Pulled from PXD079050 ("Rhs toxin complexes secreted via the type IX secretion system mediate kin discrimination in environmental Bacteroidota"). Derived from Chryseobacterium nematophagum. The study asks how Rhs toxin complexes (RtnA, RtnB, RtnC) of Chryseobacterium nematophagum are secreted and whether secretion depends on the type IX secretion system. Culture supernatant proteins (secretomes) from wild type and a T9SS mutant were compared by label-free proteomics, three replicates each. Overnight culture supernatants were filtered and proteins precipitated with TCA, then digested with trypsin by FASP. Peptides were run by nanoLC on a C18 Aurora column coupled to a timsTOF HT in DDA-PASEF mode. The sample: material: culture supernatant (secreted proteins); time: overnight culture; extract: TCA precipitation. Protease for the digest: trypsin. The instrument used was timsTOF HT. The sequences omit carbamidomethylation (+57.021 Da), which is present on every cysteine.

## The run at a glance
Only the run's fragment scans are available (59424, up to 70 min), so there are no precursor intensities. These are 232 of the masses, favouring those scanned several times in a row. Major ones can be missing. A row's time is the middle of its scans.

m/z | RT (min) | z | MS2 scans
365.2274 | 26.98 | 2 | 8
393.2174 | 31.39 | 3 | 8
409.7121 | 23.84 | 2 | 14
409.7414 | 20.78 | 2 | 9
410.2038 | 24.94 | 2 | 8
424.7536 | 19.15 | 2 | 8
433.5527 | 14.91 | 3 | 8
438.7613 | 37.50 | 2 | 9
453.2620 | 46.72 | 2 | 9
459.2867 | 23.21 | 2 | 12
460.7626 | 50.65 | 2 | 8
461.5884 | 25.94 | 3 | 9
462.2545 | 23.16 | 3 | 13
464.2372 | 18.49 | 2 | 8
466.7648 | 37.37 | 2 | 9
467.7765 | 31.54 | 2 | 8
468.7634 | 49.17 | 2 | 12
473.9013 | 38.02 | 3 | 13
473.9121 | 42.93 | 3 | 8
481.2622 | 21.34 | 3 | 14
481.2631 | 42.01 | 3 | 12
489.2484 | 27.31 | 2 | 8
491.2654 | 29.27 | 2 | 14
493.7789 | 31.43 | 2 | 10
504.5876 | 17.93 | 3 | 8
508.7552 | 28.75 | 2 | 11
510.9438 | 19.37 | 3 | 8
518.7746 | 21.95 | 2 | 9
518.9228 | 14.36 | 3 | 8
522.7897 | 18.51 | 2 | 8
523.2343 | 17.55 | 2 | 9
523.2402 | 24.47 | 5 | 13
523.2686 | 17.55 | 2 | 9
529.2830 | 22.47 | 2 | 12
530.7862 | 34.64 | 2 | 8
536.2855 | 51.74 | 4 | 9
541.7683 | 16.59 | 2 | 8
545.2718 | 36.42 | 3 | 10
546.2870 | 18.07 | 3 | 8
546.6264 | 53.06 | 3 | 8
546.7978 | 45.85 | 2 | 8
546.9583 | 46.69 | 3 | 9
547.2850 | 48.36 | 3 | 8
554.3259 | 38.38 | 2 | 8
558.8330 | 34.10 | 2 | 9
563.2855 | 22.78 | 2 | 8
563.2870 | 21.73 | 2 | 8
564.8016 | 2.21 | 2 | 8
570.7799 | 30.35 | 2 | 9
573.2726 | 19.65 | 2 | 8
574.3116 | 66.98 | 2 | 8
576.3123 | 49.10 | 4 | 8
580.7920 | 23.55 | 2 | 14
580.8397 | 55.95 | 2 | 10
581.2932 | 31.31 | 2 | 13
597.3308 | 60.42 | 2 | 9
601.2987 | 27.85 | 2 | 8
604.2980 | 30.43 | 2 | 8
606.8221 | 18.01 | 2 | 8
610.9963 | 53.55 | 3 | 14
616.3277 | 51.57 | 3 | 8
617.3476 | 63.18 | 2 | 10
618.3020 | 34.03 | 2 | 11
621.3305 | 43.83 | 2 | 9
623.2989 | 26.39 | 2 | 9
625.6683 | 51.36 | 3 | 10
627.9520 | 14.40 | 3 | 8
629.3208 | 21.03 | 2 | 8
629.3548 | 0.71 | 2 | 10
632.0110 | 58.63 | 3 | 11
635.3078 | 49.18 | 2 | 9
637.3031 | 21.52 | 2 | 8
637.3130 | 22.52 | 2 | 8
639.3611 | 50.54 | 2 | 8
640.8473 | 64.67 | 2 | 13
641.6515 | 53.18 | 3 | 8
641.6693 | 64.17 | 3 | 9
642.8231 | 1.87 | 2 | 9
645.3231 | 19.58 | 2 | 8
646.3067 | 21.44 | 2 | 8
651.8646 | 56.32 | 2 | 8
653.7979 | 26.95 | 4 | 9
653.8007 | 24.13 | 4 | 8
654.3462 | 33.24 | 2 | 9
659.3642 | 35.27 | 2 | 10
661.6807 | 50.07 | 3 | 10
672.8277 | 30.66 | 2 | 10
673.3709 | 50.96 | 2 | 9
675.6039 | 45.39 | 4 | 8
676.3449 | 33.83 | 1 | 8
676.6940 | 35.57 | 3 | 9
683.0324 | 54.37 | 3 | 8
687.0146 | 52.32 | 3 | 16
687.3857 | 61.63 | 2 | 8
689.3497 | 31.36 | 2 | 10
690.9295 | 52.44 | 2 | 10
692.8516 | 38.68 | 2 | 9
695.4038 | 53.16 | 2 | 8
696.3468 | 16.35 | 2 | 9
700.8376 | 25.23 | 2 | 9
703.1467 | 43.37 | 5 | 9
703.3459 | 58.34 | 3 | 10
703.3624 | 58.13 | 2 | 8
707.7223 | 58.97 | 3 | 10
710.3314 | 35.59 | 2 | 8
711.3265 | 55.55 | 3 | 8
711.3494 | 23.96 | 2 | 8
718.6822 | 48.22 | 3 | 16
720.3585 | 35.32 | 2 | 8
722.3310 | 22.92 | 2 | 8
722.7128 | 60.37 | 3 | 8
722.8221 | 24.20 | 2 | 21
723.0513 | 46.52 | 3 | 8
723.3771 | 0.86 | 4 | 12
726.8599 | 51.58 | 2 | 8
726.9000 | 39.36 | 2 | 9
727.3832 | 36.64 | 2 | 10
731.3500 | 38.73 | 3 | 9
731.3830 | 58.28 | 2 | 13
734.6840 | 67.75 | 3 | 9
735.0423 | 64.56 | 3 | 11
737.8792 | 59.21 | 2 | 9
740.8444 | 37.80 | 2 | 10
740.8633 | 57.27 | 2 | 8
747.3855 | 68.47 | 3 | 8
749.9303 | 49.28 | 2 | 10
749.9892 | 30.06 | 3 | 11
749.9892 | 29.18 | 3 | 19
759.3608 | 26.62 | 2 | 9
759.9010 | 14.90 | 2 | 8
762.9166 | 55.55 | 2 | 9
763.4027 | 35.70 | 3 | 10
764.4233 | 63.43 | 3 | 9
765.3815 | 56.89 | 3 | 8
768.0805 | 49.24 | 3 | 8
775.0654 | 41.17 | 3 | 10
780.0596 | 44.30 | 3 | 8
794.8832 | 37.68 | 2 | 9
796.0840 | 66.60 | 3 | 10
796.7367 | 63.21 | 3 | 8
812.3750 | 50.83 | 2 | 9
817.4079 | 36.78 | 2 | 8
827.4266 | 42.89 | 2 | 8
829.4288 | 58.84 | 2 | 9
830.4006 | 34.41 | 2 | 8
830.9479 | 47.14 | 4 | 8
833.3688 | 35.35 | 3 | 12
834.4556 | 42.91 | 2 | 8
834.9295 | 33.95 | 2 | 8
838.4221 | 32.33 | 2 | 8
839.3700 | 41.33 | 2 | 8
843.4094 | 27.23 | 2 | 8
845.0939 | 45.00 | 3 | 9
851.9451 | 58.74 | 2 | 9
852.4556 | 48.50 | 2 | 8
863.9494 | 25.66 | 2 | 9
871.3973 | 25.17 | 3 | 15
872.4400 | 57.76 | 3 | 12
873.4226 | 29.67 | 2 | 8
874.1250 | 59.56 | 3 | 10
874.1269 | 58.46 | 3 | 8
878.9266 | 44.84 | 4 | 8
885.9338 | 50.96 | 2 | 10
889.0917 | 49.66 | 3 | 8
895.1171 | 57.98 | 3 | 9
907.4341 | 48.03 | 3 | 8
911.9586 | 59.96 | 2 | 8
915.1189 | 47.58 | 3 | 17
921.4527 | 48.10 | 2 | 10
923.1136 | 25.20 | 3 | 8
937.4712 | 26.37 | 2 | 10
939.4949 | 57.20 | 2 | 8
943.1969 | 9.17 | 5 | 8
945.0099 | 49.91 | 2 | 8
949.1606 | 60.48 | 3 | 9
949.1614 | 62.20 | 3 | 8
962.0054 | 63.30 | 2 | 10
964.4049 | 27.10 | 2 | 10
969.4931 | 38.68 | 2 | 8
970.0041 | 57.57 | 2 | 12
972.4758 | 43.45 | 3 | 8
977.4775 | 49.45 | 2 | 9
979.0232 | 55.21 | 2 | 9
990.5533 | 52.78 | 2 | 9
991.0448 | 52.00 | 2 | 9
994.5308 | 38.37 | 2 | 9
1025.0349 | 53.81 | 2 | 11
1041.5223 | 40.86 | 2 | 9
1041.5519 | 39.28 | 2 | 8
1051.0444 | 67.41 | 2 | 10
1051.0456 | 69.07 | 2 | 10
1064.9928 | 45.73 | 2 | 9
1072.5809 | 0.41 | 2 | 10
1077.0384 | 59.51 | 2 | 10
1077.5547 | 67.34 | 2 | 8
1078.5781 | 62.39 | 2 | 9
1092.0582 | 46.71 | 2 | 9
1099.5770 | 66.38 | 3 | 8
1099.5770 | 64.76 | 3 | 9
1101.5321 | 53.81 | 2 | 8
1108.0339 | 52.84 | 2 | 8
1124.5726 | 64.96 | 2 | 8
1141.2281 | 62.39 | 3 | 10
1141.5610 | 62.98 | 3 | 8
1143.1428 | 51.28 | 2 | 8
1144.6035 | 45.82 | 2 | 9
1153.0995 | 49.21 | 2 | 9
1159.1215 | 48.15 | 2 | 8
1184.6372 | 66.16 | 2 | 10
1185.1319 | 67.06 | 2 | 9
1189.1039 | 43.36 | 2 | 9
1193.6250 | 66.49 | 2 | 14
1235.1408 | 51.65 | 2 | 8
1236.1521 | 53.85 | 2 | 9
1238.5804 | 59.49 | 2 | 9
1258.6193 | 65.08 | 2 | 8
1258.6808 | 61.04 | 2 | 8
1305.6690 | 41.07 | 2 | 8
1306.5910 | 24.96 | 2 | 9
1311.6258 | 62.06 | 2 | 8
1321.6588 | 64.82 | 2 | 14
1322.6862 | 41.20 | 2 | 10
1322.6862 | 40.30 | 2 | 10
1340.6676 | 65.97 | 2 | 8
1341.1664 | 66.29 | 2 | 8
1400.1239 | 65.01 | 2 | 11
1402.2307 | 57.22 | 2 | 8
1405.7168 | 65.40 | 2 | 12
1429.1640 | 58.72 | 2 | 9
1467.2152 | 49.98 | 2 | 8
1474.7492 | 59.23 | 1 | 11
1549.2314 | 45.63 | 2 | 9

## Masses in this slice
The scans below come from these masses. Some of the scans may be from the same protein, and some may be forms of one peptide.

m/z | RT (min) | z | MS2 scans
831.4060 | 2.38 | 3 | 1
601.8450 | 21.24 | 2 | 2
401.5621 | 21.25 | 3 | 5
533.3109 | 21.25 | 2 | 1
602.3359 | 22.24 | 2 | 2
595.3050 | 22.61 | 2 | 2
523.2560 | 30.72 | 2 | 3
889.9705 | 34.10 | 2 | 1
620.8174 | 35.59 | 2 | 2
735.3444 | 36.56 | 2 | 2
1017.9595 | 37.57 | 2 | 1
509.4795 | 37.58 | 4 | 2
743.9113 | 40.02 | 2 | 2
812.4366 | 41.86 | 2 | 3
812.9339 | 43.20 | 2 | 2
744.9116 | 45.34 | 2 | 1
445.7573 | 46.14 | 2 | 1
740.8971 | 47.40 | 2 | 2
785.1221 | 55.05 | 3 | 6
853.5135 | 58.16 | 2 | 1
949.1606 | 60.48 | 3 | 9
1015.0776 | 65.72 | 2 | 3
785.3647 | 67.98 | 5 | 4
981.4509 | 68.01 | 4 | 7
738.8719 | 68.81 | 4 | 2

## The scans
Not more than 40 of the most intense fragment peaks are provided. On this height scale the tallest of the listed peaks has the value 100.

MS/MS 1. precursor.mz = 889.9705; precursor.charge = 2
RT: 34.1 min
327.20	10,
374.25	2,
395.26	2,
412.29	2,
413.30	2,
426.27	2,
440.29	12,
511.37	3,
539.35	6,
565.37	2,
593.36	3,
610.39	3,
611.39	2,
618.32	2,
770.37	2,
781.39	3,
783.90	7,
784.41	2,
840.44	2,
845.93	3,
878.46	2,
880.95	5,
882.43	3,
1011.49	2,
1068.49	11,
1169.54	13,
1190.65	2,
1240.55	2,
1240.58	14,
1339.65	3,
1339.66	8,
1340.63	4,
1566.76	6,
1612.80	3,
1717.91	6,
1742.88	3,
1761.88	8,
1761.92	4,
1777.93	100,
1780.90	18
Assignments:
327.20	b3
374.25	y3
412.29	a4
440.29	b4
539.35	b5
593.36	b6-NH3
610.39	b6
618.32	y5
781.39	y6
783.90	y14^2+
840.44	y15^2+
880.95	precursor-H2O^2+
882.43	y7
1068.49	y9
1169.54	y10
1240.58	y11
1339.65	y12
1566.76	y14
Ranked matches:
* VLNIVATGETYEDARK	0.99
From: Phosphoribosylamine--glycine ligase (purD, A0A3M7LCL0)

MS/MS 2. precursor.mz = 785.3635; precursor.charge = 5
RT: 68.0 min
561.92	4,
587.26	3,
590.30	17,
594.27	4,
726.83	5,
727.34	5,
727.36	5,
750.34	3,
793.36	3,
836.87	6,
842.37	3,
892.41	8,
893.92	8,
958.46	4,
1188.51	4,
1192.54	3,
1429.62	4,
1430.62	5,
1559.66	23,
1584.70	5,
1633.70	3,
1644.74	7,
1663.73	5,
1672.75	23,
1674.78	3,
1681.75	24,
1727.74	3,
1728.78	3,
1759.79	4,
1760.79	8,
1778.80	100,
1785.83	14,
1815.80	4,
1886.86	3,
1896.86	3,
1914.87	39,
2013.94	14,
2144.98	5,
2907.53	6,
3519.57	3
Assignments:
587.26	PPMGGF internal
590.30	y5
727.36	y6
836.87	b14^2+
1192.54	y10
1430.62	b12
1559.66	b13
1584.70	y14
1644.74	a14
1663.73	y15-H2O
1672.75	b14
1681.75	y15
1760.79	y16-H2O
1778.80	y16
1785.83	b15
1896.86	b16-H2O
1914.87	b16
2013.94	b17
2144.98	b18
Ranked matches:
* VSGYFNEHLHMDEILEVMPPMGGFNTSYHPTNMK	0.90
From: Phenylacetate-CoA oxygenase (D1632_04555, A0A3M7LFX2)

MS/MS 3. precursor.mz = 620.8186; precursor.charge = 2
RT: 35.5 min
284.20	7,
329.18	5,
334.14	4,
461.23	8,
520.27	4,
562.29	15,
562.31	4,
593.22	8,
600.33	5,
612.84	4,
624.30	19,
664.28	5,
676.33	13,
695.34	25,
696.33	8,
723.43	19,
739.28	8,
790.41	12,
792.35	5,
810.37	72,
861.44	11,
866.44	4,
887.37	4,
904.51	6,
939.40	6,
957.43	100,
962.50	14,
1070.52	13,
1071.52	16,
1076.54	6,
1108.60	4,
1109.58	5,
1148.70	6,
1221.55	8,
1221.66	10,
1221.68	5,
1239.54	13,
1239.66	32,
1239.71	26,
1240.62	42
Assignments:
284.20	b3
329.18	y3-H2O
461.23	y4
624.30	y5
695.34	y6
792.35	y7-H2O
810.37	y7
957.43	y8
1070.52	y9
1071.52	y9 13C
1240.62	precursor
Ranked matches:
* AVIFDAYNEAK	0.99
From: Phosphoribosylamine--glycine ligase (purD, A0A3M7LCL0)

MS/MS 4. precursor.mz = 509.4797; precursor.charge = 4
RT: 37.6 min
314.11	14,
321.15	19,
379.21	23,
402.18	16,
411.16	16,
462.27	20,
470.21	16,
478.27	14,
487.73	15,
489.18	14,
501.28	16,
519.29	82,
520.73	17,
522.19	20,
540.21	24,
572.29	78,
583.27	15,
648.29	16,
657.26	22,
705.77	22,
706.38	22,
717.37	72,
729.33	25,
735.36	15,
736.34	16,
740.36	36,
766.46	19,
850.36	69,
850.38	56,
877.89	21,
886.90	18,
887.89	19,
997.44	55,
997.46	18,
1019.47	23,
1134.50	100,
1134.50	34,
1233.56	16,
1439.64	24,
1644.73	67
Assignments:
321.15	y2-NH3
411.16	DASH internal
572.29	y4
729.33	y11^2+
735.36	y5
850.38	y6
877.89	y14-H2O^2+
886.90	y14^2+
997.44	y7
1134.50	y8
1233.56	y9
1439.64	y11-H2O
Ranked matches:
* VYEDASHVHFDYSFYR	0.99
From: Phosphoribosylamine--glycine ligase (purD, A0A3M7LCL0)

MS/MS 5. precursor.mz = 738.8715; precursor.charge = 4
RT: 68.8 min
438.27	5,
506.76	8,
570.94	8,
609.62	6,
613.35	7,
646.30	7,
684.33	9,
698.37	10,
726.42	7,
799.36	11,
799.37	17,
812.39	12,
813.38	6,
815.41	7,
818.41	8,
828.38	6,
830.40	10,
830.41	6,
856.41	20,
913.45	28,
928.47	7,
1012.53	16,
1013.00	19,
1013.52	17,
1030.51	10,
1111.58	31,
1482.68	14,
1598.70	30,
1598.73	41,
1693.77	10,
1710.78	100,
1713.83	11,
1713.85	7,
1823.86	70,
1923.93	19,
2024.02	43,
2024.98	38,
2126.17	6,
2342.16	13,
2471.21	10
Assignments:
570.94	y14^3+
684.33	y11^2+
726.42	y6
799.36	y13^2+
812.39	b8-H2O
813.38	b8-NH3
830.41	b8
1012.53	b10-H2O
1013.52	b10-NH3
1030.51	b10
1111.58	b11-H2O
1482.68	y12
1693.77	y14-NH3
1710.78	y14
1823.86	y15
2024.02	y17
Ranked matches:
* AIANIESMVTVIIDDDEYSFHLNSKK	0.90
From: Phenylacetate-CoA oxygenase (D1632_04555, A0A3M7LFX2)

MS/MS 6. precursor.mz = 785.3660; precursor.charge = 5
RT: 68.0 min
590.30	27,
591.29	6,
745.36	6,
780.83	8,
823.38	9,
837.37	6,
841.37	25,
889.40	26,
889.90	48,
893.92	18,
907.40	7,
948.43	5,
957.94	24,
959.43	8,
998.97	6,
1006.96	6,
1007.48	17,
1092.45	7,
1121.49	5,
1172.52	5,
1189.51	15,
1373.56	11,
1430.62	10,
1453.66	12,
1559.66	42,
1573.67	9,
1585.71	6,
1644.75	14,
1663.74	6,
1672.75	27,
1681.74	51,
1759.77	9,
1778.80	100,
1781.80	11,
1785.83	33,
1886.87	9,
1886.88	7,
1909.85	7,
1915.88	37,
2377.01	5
The same precursor as scan 2 and at about the same time. Recurring here: scan 2's b12, b13, b14, b15, y5, y15 and y16.
Assignments:
590.30	y5
841.37	y15^2+
889.90	y16^2+
957.94	b16^2+
959.43	y25^3+
998.97	b17-NH3^2+
1007.48	b17^2+
1430.62	b12
1453.66	y13
1559.66	b13
1644.75	a14
1663.74	y15-H2O
1672.75	b14
1681.74	y15
1778.80	y16
1785.83	b15
1909.85	y17
Ranked matches:
* VSGYFNEHLHMDEILEVMPPMGGFNTSYHPTNMK	0.90
From: Phenylacetate-CoA oxygenase (D1632_04555, A0A3M7LFX2)

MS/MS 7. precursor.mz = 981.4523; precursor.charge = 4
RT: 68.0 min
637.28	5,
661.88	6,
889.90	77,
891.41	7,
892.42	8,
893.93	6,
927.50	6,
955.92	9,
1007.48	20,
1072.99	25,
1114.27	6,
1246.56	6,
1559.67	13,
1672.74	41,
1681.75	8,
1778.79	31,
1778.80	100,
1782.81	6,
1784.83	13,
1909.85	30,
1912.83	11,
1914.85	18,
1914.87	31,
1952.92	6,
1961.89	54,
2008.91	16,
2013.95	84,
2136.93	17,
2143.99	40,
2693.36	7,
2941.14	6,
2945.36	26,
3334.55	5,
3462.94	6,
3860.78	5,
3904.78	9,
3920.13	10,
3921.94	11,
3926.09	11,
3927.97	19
The same neutral mass as scan 2, in a different charge state and at about the same time. The peaks in common include scan 2's b13, b14, b16, b17, y15 and y16.
Assignments:
637.28	y17^3+
889.90	y16^2+
1007.48	b17^2+
1072.99	b18^2+
1559.67	b13
1672.74	b14
1681.75	y15
1778.80	y16
1909.85	y17
1914.87	b16
1961.89	precursor^2+
2008.91	y18
2013.95	b17
Ranked matches:
* VSGYFNEHLHMDEILEVMPPMGGFNTSYHPTNMK	0.60
From: Phenylacetate-CoA oxygenase (D1632_04555, A0A3M7LFX2), if the peptide is right

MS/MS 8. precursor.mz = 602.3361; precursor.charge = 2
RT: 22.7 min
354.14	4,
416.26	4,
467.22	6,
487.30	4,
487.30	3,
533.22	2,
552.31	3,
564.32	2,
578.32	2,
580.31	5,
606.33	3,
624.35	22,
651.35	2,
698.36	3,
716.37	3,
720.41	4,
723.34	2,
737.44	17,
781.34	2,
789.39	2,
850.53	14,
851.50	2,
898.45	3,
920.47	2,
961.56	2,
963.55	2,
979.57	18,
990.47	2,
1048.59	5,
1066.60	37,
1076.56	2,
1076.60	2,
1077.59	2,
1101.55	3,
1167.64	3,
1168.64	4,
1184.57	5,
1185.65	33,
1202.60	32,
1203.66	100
Assignments:
354.14	b3
416.26	y4
467.22	b4
487.30	y5
580.31	b5
624.35	y6
720.41	y7-NH3
737.44	y7
850.53	y8
898.45	b9-H2O
979.57	y9
1048.59	y10-H2O
1066.60	y10
1203.66	precursor
Ranked matches:
* HSQ[Deamidated]LLHAGAIR	0.99
From: Phosphoribosylamine--glycine ligase (purD, A0A3M7LCL0)

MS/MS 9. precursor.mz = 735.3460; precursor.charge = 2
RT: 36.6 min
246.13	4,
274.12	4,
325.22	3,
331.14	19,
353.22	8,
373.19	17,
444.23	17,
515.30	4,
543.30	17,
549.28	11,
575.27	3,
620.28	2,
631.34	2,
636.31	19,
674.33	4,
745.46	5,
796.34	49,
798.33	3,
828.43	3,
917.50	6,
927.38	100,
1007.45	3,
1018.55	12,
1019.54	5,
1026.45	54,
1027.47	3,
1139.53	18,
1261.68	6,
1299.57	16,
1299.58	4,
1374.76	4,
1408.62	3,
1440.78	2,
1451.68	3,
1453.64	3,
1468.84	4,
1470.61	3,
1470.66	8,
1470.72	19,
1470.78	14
Assignments:
246.13	CL-CO internal
274.12	CL internal
331.14	b3
373.19	VCL internal
444.23	b4
515.30	a5
543.30	b5
549.28	y5
636.31	y6
674.33	b6
796.34	y7
927.38	y8
1026.45	y9
1139.53	y10
1299.57	y11
Ranked matches:
* AVCLVMCSGGYPR	0.99
From: Phosphoribosylamine--glycine ligase (purD, A0A3M7LCL0)

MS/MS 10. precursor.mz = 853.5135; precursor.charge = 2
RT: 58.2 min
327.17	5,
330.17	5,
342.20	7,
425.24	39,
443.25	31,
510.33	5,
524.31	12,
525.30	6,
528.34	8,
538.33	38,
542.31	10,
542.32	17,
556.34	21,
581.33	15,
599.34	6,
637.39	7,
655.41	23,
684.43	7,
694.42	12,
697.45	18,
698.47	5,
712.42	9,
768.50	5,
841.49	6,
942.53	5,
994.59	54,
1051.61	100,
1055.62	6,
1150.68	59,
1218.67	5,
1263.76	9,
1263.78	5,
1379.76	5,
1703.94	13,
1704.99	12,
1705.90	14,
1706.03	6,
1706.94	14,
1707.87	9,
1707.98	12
Assignments:
330.17	DLT internal
342.20	b3
425.24	b4-H2O
443.25	b4
528.34	a5
538.33	b5-H2O
556.34	b5
637.39	b6-H2O
655.41	b6
684.43	a7
694.42	b7-H2O
697.45	y7
712.42	b7
768.50	y8
994.59	y10
1051.61	y11
1150.68	y12
1263.76	y13
Ranked matches:
* IDLTIVGPEAPLVAGLK	0.90
From: Phosphoribosylamine--glycine ligase (purD, A0A3M7LCL0)

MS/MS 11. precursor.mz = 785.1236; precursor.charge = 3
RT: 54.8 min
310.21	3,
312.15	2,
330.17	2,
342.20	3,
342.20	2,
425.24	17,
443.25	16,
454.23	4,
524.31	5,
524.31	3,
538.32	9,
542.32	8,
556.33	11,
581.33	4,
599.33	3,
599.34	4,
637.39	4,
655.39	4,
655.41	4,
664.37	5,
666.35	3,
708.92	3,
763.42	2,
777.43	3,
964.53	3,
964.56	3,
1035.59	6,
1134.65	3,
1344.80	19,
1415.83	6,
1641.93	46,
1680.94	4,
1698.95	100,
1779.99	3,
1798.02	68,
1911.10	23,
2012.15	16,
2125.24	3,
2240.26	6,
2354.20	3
Against scan 10, the neutral mass is about 647.34 Da heavier. The peaks in common include that scan's b3, b4, b5 and b6. Moved by the same mass: that scan's y7 to 1344.80 (y12 here), y8 to 1415.83 (y13 here), y10 to 1641.93 (y15 here), y11 to 1698.95 (y16 here), y12 to 1798.02 (y17 here).
Assignments:
310.21	PLV internal
330.17	DLT internal
342.20	b3
425.24	b4-H2O
443.25	b4
538.32	b5-H2O
556.33	b5
637.39	b6-H2O
655.41	b6
666.35	y5
1035.59	y9
1134.65	y10
1344.80	y12
1415.83	y13
1641.93	y15
1680.94	y16-H2O
1698.95	y16
1779.99	y17-H2O
1798.02	y17
1911.10	y18
2012.15	y19
2125.24	y20
2240.26	y21
Ranked matches:
* IDLTIVGPEAPLVAGLKDEFKK	0.99
From: Phosphoribosylamine--glycine ligase (purD, A0A3M7LCL0)

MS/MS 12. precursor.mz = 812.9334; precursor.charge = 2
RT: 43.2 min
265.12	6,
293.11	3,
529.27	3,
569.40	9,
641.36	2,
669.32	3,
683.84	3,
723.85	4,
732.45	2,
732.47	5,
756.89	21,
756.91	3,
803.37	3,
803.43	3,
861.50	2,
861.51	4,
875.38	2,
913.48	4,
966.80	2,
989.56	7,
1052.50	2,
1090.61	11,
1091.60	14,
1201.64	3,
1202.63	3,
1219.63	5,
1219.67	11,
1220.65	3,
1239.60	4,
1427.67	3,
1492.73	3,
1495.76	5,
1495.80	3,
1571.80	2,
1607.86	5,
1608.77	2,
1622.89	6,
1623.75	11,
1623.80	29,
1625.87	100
Assignments:
265.12	a2
293.11	b2
569.40	y5
732.47	y6
861.51	y7
875.38	b7-H2O
989.56	y8
1090.61	y9
1091.60	y9 13C
1201.64	y10-H2O
1202.63	y10-NH3
1219.67	y10
1495.80	y12
Ranked matches:
* EYIQ[Deamidated]TQEYPLVIK	0.85
* EYIQTQ[Deamidated]EYPLVIK	0.10
From: Phosphoribosylamine--glycine ligase (purD, A0A3M7LCL0)

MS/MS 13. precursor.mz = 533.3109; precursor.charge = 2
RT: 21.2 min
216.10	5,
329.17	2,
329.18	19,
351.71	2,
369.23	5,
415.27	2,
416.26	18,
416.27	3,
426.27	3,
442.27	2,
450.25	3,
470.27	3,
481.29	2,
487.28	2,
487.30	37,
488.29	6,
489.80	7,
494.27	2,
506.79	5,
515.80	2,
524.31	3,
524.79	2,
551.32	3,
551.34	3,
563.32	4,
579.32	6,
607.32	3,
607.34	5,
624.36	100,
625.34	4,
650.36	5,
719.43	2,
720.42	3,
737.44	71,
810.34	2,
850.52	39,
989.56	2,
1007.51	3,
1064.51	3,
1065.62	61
Against scan 8, this peptide measures about 138.05 Da lighter. Recurring here: scan 8's y4, y5, y6, y7 and y8. Shifted by that mass: scan 8's b4 to 329.18 (b3 here), b5 to 442.27 (b4 here).
Assignments:
216.10	b2
329.18	b3
369.23	y7^2+
416.26	y4
442.27	b4
470.27	y5-NH3
481.29	y9-NH3^2+
487.30	y5
489.80	y9^2+
524.31	precursor-H2O^2+
579.32	b5
607.32	y6-NH3
624.36	y6
650.36	b6
720.42	y7-NH3
737.44	y7
850.52	y8
1065.62	precursor
Ranked matches:
* SQLLHAGAIR	0.99
From: Phosphoribosylamine--glycine ligase (purD, A0A3M7LCL0)

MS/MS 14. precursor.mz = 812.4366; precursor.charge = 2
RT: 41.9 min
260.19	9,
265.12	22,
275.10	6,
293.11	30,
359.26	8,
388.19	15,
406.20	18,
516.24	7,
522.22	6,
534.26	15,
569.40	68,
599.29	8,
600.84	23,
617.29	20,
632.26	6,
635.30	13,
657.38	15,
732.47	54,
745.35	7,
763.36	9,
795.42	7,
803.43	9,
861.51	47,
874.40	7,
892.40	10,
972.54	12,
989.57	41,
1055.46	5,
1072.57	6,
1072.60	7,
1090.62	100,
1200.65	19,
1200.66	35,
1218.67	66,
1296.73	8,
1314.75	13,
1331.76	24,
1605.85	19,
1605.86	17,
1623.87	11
Compared with scan 12, this peptide measures about 0.99 Da lighter. Recurring here: that scan's b2, y5, y6, y7, y8 and y9. Moved by the same mass: scan 12's y10 to 1218.67.
Assignments:
260.19	y2
265.12	a2
275.10	b2-H2O
293.11	b2
359.26	y3
388.19	b3-H2O
406.20	b3
516.24	b4-H2O
522.22	TQEY internal
534.26	b4
569.40	y5
600.84	y10-H2O^2+
617.29	b5-H2O
635.30	b5
657.38	y11-H2O^2+
732.47	y6
745.35	b6-H2O
763.36	b6
803.43	precursor-H2O^2+
861.51	y7
874.40	b7-H2O
892.40	b7
972.54	y8-NH3
989.57	y8
1055.46	b8
1072.60	y9-H2O
1090.62	y9
1200.66	y10-H2O
1218.67	y10
1331.76	y11
1623.87	precursor
Ranked matches:
* EYIQTQEYPLVIK	0.99
From: Phosphoribosylamine--glycine ligase (purD, A0A3M7LCL0)

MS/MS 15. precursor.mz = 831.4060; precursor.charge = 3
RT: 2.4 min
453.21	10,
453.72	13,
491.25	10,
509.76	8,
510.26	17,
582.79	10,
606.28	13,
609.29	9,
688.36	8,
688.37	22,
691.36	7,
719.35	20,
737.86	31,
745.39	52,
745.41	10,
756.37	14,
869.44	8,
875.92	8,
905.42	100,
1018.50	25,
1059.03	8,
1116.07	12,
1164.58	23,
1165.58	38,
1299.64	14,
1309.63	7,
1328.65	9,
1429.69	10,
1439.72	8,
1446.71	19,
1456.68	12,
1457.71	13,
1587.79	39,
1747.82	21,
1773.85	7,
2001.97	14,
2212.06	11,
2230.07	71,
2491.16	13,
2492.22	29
Assignments:
453.21	y8^2+
491.25	b4
509.76	y9^2+
582.79	b10^2+
606.28	b5
688.37	y6
691.36	a6
719.35	b6
737.86	b12^2+
745.39	y7
905.42	y8
1018.50	y9
1164.58	b10
1165.58	y10
1309.63	b11-H2O
1328.65	y11
1429.69	y12
1456.68	b12-H2O
1587.79	b13
1747.82	b14
1773.85	y15
2001.97	y17
2212.06	y19-H2O
2230.07	y19
Ranked matches:
* YVDIDIKESTYFICGPAEMIK	0.99
From: Phenylacetate-CoA oxygenase (D1632_04555, A0A3M7LFX2)

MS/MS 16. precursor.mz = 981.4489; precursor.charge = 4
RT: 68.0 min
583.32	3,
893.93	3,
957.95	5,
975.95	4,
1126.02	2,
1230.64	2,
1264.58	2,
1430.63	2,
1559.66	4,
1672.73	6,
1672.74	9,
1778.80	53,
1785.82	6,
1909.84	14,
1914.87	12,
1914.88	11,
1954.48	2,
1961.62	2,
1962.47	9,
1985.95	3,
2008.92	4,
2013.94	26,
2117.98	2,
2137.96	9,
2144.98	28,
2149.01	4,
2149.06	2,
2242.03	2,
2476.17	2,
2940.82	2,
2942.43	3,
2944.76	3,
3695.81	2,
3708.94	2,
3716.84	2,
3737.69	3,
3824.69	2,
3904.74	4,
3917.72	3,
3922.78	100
Same neutral mass as scan 2, in a different charge state and at about the same time. Shared peaks include that scan's b12, b13, b14, b15, b16, b17, b18 and y16.
Assignments:
957.95	b16^2+
1126.02	y20^2+
1430.63	b12
1559.66	b13
1672.74	b14
1778.80	y16
1785.82	b15
1909.84	y17
1914.87	b16
1985.95	a17
2008.92	y18
2013.94	b17
2137.96	y19
2144.98	b18
2242.03	b19
2476.17	y22-NH3
3922.78	precursor
Ranked matches:
* VSGYFNEHLHMDEILEVMPPMGGFNTSYHPTNMK	0.60
From: Phenylacetate-CoA oxygenase (D1632_04555, A0A3M7LFX2), if the peptide is right

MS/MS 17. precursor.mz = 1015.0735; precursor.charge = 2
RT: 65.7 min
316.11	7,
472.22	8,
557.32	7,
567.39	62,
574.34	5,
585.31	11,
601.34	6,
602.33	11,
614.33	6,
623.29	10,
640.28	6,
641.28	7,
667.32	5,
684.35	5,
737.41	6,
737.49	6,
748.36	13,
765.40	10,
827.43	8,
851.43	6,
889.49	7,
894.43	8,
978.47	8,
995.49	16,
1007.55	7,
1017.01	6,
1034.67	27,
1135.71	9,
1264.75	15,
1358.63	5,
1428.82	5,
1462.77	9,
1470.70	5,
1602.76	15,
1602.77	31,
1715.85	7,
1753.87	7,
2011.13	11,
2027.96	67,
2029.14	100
Assignments:
472.22	b5-NH3
567.39	y5
574.34	a6
585.31	b6-NH3
602.33	b6
737.49	y7
748.36	b7-NH3
765.40	b7
894.43	b8
978.47	b9-NH3
995.49	b9
1034.67	y10
1135.71	y11
1264.75	y12
1462.77	b14
2029.14	precursor
Ranked matches:
* GLGFNLYETPLSGIPPILK	0.90
From: Nucleosidase (D1632_11240, A0A3M7LF72)

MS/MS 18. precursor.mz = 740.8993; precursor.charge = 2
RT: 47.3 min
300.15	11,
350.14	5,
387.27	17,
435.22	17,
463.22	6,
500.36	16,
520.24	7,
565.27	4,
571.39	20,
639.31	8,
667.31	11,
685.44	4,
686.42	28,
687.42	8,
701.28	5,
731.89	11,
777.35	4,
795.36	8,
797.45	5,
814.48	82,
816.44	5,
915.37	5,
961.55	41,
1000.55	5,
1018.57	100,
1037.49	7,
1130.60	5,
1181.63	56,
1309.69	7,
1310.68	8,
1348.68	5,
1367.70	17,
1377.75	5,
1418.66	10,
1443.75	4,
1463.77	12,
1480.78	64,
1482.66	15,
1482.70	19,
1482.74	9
Assignments: -
Ranked matches: none found

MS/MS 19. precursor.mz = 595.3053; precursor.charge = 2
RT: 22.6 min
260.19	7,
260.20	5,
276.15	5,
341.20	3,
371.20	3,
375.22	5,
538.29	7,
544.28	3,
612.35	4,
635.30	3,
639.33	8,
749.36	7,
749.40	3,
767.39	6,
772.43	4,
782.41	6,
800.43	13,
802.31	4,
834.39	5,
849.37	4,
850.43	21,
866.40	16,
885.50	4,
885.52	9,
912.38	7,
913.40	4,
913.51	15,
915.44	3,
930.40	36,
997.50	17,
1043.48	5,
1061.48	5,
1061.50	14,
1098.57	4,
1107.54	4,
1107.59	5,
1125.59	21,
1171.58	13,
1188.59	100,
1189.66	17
Assignments:
260.19	y2
375.22	y3
538.29	y4
635.30	b5-NH3
639.33	y5
749.40	y6-H2O
767.39	y6
850.43	y7-CH4SO
866.40	b7-CH4SO
912.38	b7-H2O
930.40	b7
997.50	y8-CH4SO
1043.48	b8
1061.50	y8
Ranked matches:
* KFM[Oxidation]QTYDIK	0.99
From: Phosphoribosylamine--glycine ligase (purD, A0A3M7LCL0)

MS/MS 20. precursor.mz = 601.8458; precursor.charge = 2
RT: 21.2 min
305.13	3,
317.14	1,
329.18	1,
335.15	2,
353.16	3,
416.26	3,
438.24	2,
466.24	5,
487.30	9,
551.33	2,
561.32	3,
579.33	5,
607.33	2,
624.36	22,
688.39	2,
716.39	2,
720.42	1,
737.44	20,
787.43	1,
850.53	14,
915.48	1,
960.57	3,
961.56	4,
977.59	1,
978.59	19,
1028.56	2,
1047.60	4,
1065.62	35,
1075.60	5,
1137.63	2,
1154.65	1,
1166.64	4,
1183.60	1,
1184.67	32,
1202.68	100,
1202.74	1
Against scan 8, this peptide measures about 0.98 Da lighter. The peaks in common include scan 8's y4, y5, y6, y7 and y8. Moved by the same mass: that scan's b3 to 353.16, b4 to 466.24, b5 to 579.33, y9 to 978.59, y10 to 1065.62.
Assignments:
335.15	b3-H2O
353.16	b3
416.26	y4
438.24	a4
466.24	b4
487.30	y5
551.33	a5
561.32	b5-H2O
579.33	b5
607.33	y6-NH3
624.36	y6
688.39	a6
716.39	b6
720.42	y7-NH3
737.44	y7
787.43	b7
850.53	y8
915.48	b9
961.56	y9-NH3
978.59	y9
1028.56	b10
1065.62	y10
1202.68	precursor
Ranked matches:
* HSQLLHAGAIR	0.99
From: Phosphoribosylamine--glycine ligase (purD, A0A3M7LCL0)

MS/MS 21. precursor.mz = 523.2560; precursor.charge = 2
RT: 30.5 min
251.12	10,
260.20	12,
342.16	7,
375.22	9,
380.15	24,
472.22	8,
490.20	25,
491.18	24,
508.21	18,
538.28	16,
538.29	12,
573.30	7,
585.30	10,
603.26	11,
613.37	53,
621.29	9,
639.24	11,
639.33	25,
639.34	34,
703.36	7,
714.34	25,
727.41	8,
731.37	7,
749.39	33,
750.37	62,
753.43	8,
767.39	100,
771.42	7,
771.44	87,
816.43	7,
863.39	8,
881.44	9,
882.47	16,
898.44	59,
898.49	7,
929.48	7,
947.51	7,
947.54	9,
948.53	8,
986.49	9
Against scan 19, this peptide measures about 144.10 Da lighter. Shared peaks include scan 19's y2, y3, y4, y5 and y6.
Assignments:
251.12	a2
260.20	y2
375.22	y3
380.15	TYD internal
508.21	QTYD internal
538.28	y4
639.34	y5
749.39	y6-H2O
750.37	y6-NH3
767.39	y6
898.44	y7
Ranked matches:
* FMQTYDIK	0.99
From: Phosphoribosylamine--glycine ligase (purD, A0A3M7LCL0)

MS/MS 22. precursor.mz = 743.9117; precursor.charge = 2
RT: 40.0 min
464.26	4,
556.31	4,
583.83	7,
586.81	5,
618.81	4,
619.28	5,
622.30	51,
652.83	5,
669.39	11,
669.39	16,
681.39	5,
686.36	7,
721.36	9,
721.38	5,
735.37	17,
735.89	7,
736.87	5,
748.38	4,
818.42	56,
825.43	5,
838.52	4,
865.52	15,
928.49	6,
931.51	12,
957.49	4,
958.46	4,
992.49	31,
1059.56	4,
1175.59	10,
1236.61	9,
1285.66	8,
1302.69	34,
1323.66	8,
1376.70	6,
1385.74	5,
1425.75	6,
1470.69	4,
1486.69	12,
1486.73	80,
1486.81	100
Assignments:
556.31	b5
622.30	y5
669.39	b6
721.38	y6
818.42	y7
865.52	b8
931.51	y8
1059.56	y9
1285.66	y11-NH3
1302.69	y11
1323.66	b12-NH3
1486.81	precursor
Ranked matches:
* ALKDQLPVPFACK	0.99
From: Phenylacetate-CoA oxygenase (D1632_04555, A0A3M7LFX2)

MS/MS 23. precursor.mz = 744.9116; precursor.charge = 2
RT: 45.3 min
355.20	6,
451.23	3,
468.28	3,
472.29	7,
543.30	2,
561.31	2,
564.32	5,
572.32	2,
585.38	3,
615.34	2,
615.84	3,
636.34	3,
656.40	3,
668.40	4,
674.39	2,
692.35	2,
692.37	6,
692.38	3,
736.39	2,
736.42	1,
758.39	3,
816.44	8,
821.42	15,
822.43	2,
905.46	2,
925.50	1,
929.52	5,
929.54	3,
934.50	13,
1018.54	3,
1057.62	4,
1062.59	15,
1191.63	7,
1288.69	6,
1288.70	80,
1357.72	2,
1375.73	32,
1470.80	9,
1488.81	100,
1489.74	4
Assignments:
355.20	PEK internal
451.23	y3
468.28	PEKL internal
564.32	y4
636.34	y10-NH3^2+
668.40	b6
692.37	y5
736.39	precursor-NH3^2+
821.42	y6
925.50	b8
934.50	y7
1062.59	y8
1191.63	y9
1288.69	y10
1357.72	y11-H2O
1375.73	y11
1488.81	precursor
Ranked matches:
* ISPEKLEQLFER	0.99
From: Phenylacetate-CoA oxygenase (D1632_04555, A0A3M7LFX2)

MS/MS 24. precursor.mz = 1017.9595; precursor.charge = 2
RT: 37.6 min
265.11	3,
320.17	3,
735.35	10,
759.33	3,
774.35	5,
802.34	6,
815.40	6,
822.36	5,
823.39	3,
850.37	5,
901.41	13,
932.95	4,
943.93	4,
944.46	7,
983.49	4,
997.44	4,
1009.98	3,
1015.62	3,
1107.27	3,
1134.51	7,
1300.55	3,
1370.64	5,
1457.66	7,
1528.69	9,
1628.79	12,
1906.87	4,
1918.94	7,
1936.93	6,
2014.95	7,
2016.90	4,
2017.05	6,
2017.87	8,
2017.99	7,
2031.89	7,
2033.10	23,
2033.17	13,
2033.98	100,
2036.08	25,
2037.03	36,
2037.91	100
Same neutral mass as scan 4, in a different charge state and at about the same time. Recurring here: scan 4's y5, y6, y7 and y8.
Assignments:
735.35	y5
774.35	a7
802.34	b7
822.36	y13^2+
850.37	y6
901.41	b8
997.44	y7
1134.51	y8
1300.55	b11
1370.64	y10
1457.66	y11
1528.69	y12
Ranked matches:
* VYEDASHVHFDYSFYR	0.90
From: Phosphoribosylamine--glycine ligase (purD, A0A3M7LCL0)

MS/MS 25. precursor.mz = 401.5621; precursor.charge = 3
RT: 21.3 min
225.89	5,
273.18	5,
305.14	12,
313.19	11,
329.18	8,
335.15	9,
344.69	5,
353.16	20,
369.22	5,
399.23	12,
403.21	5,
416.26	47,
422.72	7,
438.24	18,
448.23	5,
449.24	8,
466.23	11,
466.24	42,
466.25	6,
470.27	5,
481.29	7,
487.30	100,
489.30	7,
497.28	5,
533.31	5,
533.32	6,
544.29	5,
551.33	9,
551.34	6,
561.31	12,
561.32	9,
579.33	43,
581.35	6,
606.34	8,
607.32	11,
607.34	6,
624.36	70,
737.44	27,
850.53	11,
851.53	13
Same neutral mass as scan 20, at another charge and at about the same time. Recurring here: that scan's b3, b4, b5, y4, y5, y6, y7 and y8.
Assignments:
313.19	AGAI internal
329.18	SQL internal
335.15	b3-H2O
353.16	b3
369.22	y7^2+
399.23	y4-NH3
416.26	y4
422.72	b8^2+
438.24	a4
448.23	b4-H2O
449.24	b9-H2O^2+
466.24	b4
470.27	y5-NH3
481.29	y9-NH3^2+
487.30	y5
533.31	y10^2+
551.33	a5
561.31	b5-H2O
579.33	b5
607.34	y6-NH3
624.36	y6
737.44	y7
850.53	y8
Ranked matches:
* HSQLLHAGAIR	0.99
From: Phosphoribosylamine--glycine ligase (purD, A0A3M7LCL0)

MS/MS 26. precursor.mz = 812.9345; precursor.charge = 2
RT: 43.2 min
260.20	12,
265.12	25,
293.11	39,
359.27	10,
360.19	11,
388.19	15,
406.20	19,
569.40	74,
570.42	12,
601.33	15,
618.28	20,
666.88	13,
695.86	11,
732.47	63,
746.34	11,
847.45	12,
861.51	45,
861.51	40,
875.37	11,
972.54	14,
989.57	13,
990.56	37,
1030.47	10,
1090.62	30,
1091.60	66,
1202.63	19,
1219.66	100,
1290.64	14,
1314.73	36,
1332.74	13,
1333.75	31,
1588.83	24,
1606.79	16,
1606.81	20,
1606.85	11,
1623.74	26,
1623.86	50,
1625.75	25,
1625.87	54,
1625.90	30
The same precursor as scan 12 and at about the same time. A modification may sit on another residue here, which would move the fragments between the two sites. Recurring here: that scan's b2, y5, y6, y7 and y10.
Assignments:
260.20	y2
265.12	a2
293.11	b2
359.27	y3
388.19	b3-H2O
406.20	b3
569.40	y5
601.33	y10-H2O^2+
618.28	b5-NH3
666.88	y11^2+
732.47	y6
746.34	b6-H2O
861.51	y7
875.37	b7-H2O
972.54	y8-H2O
990.56	y8
1091.60	y9
1202.63	y10-NH3
1219.66	y10
1314.73	y11-H2O
1332.74	y11
Ranked matches:
* EYIQTQ[Deamidated]EYPLVIK	0.85
* EYIQ[Deamidated]TQEYPLVIK	0.10
From: Phosphoribosylamine--glycine ligase (purD, A0A3M7LCL0)

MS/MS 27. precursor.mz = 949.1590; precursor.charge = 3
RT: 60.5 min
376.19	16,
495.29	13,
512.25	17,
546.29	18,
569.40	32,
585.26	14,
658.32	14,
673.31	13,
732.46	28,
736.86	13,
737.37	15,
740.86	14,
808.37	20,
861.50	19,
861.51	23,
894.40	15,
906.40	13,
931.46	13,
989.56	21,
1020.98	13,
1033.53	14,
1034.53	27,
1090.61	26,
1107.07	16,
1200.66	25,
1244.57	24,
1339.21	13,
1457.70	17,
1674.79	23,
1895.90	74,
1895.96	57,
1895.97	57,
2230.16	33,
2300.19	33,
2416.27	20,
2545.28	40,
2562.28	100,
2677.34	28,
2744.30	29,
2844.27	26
Compared with scan 14, this peptide measures about 1221.60 Da heavier. Recurring here: scan 14's y5, y6, y7, y8 and y9.
Assignments:
376.19	IFD internal
495.29	y8^2+
546.29	b5
569.40	y5
732.46	y6
861.51	y7
989.56	y8
1090.61	y9
1200.66	y10-H2O
2300.19	y19
2562.28	y21
Ranked matches:
* AVIFDAYNEAKEYIQTQEYPLVIK	0.90
From: Phosphoribosylamine--glycine ligase (purD, A0A3M7LCL0)

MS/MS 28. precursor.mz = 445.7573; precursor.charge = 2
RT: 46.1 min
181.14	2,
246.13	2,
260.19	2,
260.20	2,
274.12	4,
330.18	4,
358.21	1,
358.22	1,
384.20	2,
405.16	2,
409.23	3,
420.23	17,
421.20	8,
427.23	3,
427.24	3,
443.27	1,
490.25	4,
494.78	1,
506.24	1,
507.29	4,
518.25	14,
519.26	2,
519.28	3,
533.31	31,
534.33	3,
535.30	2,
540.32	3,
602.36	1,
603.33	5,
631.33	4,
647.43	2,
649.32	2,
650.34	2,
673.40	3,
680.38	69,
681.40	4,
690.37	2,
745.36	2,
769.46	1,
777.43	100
Assignments:
260.19	y2
274.12	LC internal
358.21	b3
420.23	y3
518.25	PFLC internal
533.31	y4
603.33	a5
631.33	b5
680.38	y5
777.43	y6
Ranked matches:
* IPFLCLK	0.90
From: Nucleosidase (D1632_11240, A0A3M7LF72)

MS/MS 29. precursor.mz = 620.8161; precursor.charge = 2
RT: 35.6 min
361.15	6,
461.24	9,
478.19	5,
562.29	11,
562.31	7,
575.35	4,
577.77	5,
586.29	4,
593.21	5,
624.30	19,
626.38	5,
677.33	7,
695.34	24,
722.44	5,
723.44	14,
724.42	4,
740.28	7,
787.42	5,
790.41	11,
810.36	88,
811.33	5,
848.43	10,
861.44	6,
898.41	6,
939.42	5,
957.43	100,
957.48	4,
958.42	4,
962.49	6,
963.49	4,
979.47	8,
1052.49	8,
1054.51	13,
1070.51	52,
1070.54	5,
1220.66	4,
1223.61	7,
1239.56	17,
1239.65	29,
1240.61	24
The same precursor as scan 3 and at about the same time. The peaks in common include that scan's y4, y5, y6, y7, y8 and y9.
Assignments:
461.24	y4
478.19	AYNE internal
624.30	y5
677.33	y6-H2O
695.34	y6
810.36	y7
939.42	y8-H2O
957.43	y8
1070.51	y9
Ranked matches:
* AVIFDAYNEAK	0.99
From: Phosphoribosylamine--glycine ligase (purD, A0A3M7LCL0)

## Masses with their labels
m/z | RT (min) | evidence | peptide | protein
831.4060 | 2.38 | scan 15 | YVDIDIKESTYFICGPAEMIK | Phenylacetate-CoA oxygenase (A0A3M7LFX2)
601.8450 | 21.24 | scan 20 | HSQLLHAGAIR | purD
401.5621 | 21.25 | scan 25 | HSQLLHAGAIR | purD
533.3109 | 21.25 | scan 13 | SQLLHAGAIR | purD
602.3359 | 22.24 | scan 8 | HSQ[Deamidated]LLHAGAIR | purD
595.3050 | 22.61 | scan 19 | KFM[Oxidation]QTYDIK | purD
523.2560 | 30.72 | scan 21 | FMQTYDIK | purD
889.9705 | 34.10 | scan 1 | VLNIVATGETYEDARK | purD
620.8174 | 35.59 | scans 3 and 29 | AVIFDAYNEAK | purD
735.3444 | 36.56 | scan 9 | AVCLVMCSGGYPR | purD
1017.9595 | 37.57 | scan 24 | VYEDASHVHFDYSFYR | purD
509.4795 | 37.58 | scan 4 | VYEDASHVHFDYSFYR | purD
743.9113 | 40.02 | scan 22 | ALKDQLPVPFACK | Phenylacetate-CoA oxygenase (A0A3M7LFX2)
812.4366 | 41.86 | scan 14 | EYIQTQEYPLVIK | purD
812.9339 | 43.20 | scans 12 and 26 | EYIQ[Deamidated]TQEYPLVIK (site uncertain) | purD
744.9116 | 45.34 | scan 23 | ISPEKLEQLFER | Phenylacetate-CoA oxygenase (A0A3M7LFX2)
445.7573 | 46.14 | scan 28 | IPFLCLK | Nucleosidase (A0A3M7LF72)
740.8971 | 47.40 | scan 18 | no label | -
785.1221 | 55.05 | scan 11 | IDLTIVGPEAPLVAGLKDEFKK | purD
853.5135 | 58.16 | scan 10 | IDLTIVGPEAPLVAGLK | purD
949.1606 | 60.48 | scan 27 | AVIFDAYNEAKEYIQTQEYPLVIK | purD
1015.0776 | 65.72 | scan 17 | GLGFNLYETPLSGIPPILK | Nucleosidase (A0A3M7LF72)
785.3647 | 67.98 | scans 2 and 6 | VSGYFNEHLHMDEILEVMPPMGGFNTSYHPTNMK | Phenylacetate-CoA oxygenase (A0A3M7LFX2)
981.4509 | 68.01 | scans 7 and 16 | VSGYFNEHLHMDEILEVMPPMGGFNTSYHPTNMK (uncertain) | Phenylacetate-CoA oxygenase (A0A3M7LFX2), if the peptide is right
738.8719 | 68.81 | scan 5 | AIANIESMVTVIIDDDEYSFHLNSKK | Phenylacetate-CoA oxygenase (A0A3M7LFX2)

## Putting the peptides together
- Scans 1, 3, 4, 8, 9, 10, 11, 12, 13, 14, 19, 20, 21, 24, 25, 26, 27 and 29: 12 peptides of Phosphoribosylamine--glycine ligase (purD, A0A3M7LCL0). These scans cover residues 61-82, 106-114, 118-141, 324-336, 352-362, 374-389 and 391-406 of its 412 residues.
- Scans 2, 5, 6, 15, 22 and 23: 5 peptides of Phenylacetate-CoA oxygenase (D1632_04555, A0A3M7LFX2). These scans cover residues 82-115, 194-226, 265-290 and 297-309 of its 361 residues. Scans 7 and 16 may belong here too.
- Scans 17 and 28: 2 peptides of Nucleosidase (D1632_11240, A0A3M7LF72). These scans cover residues 91-109 and 156-162 of its 194 residues.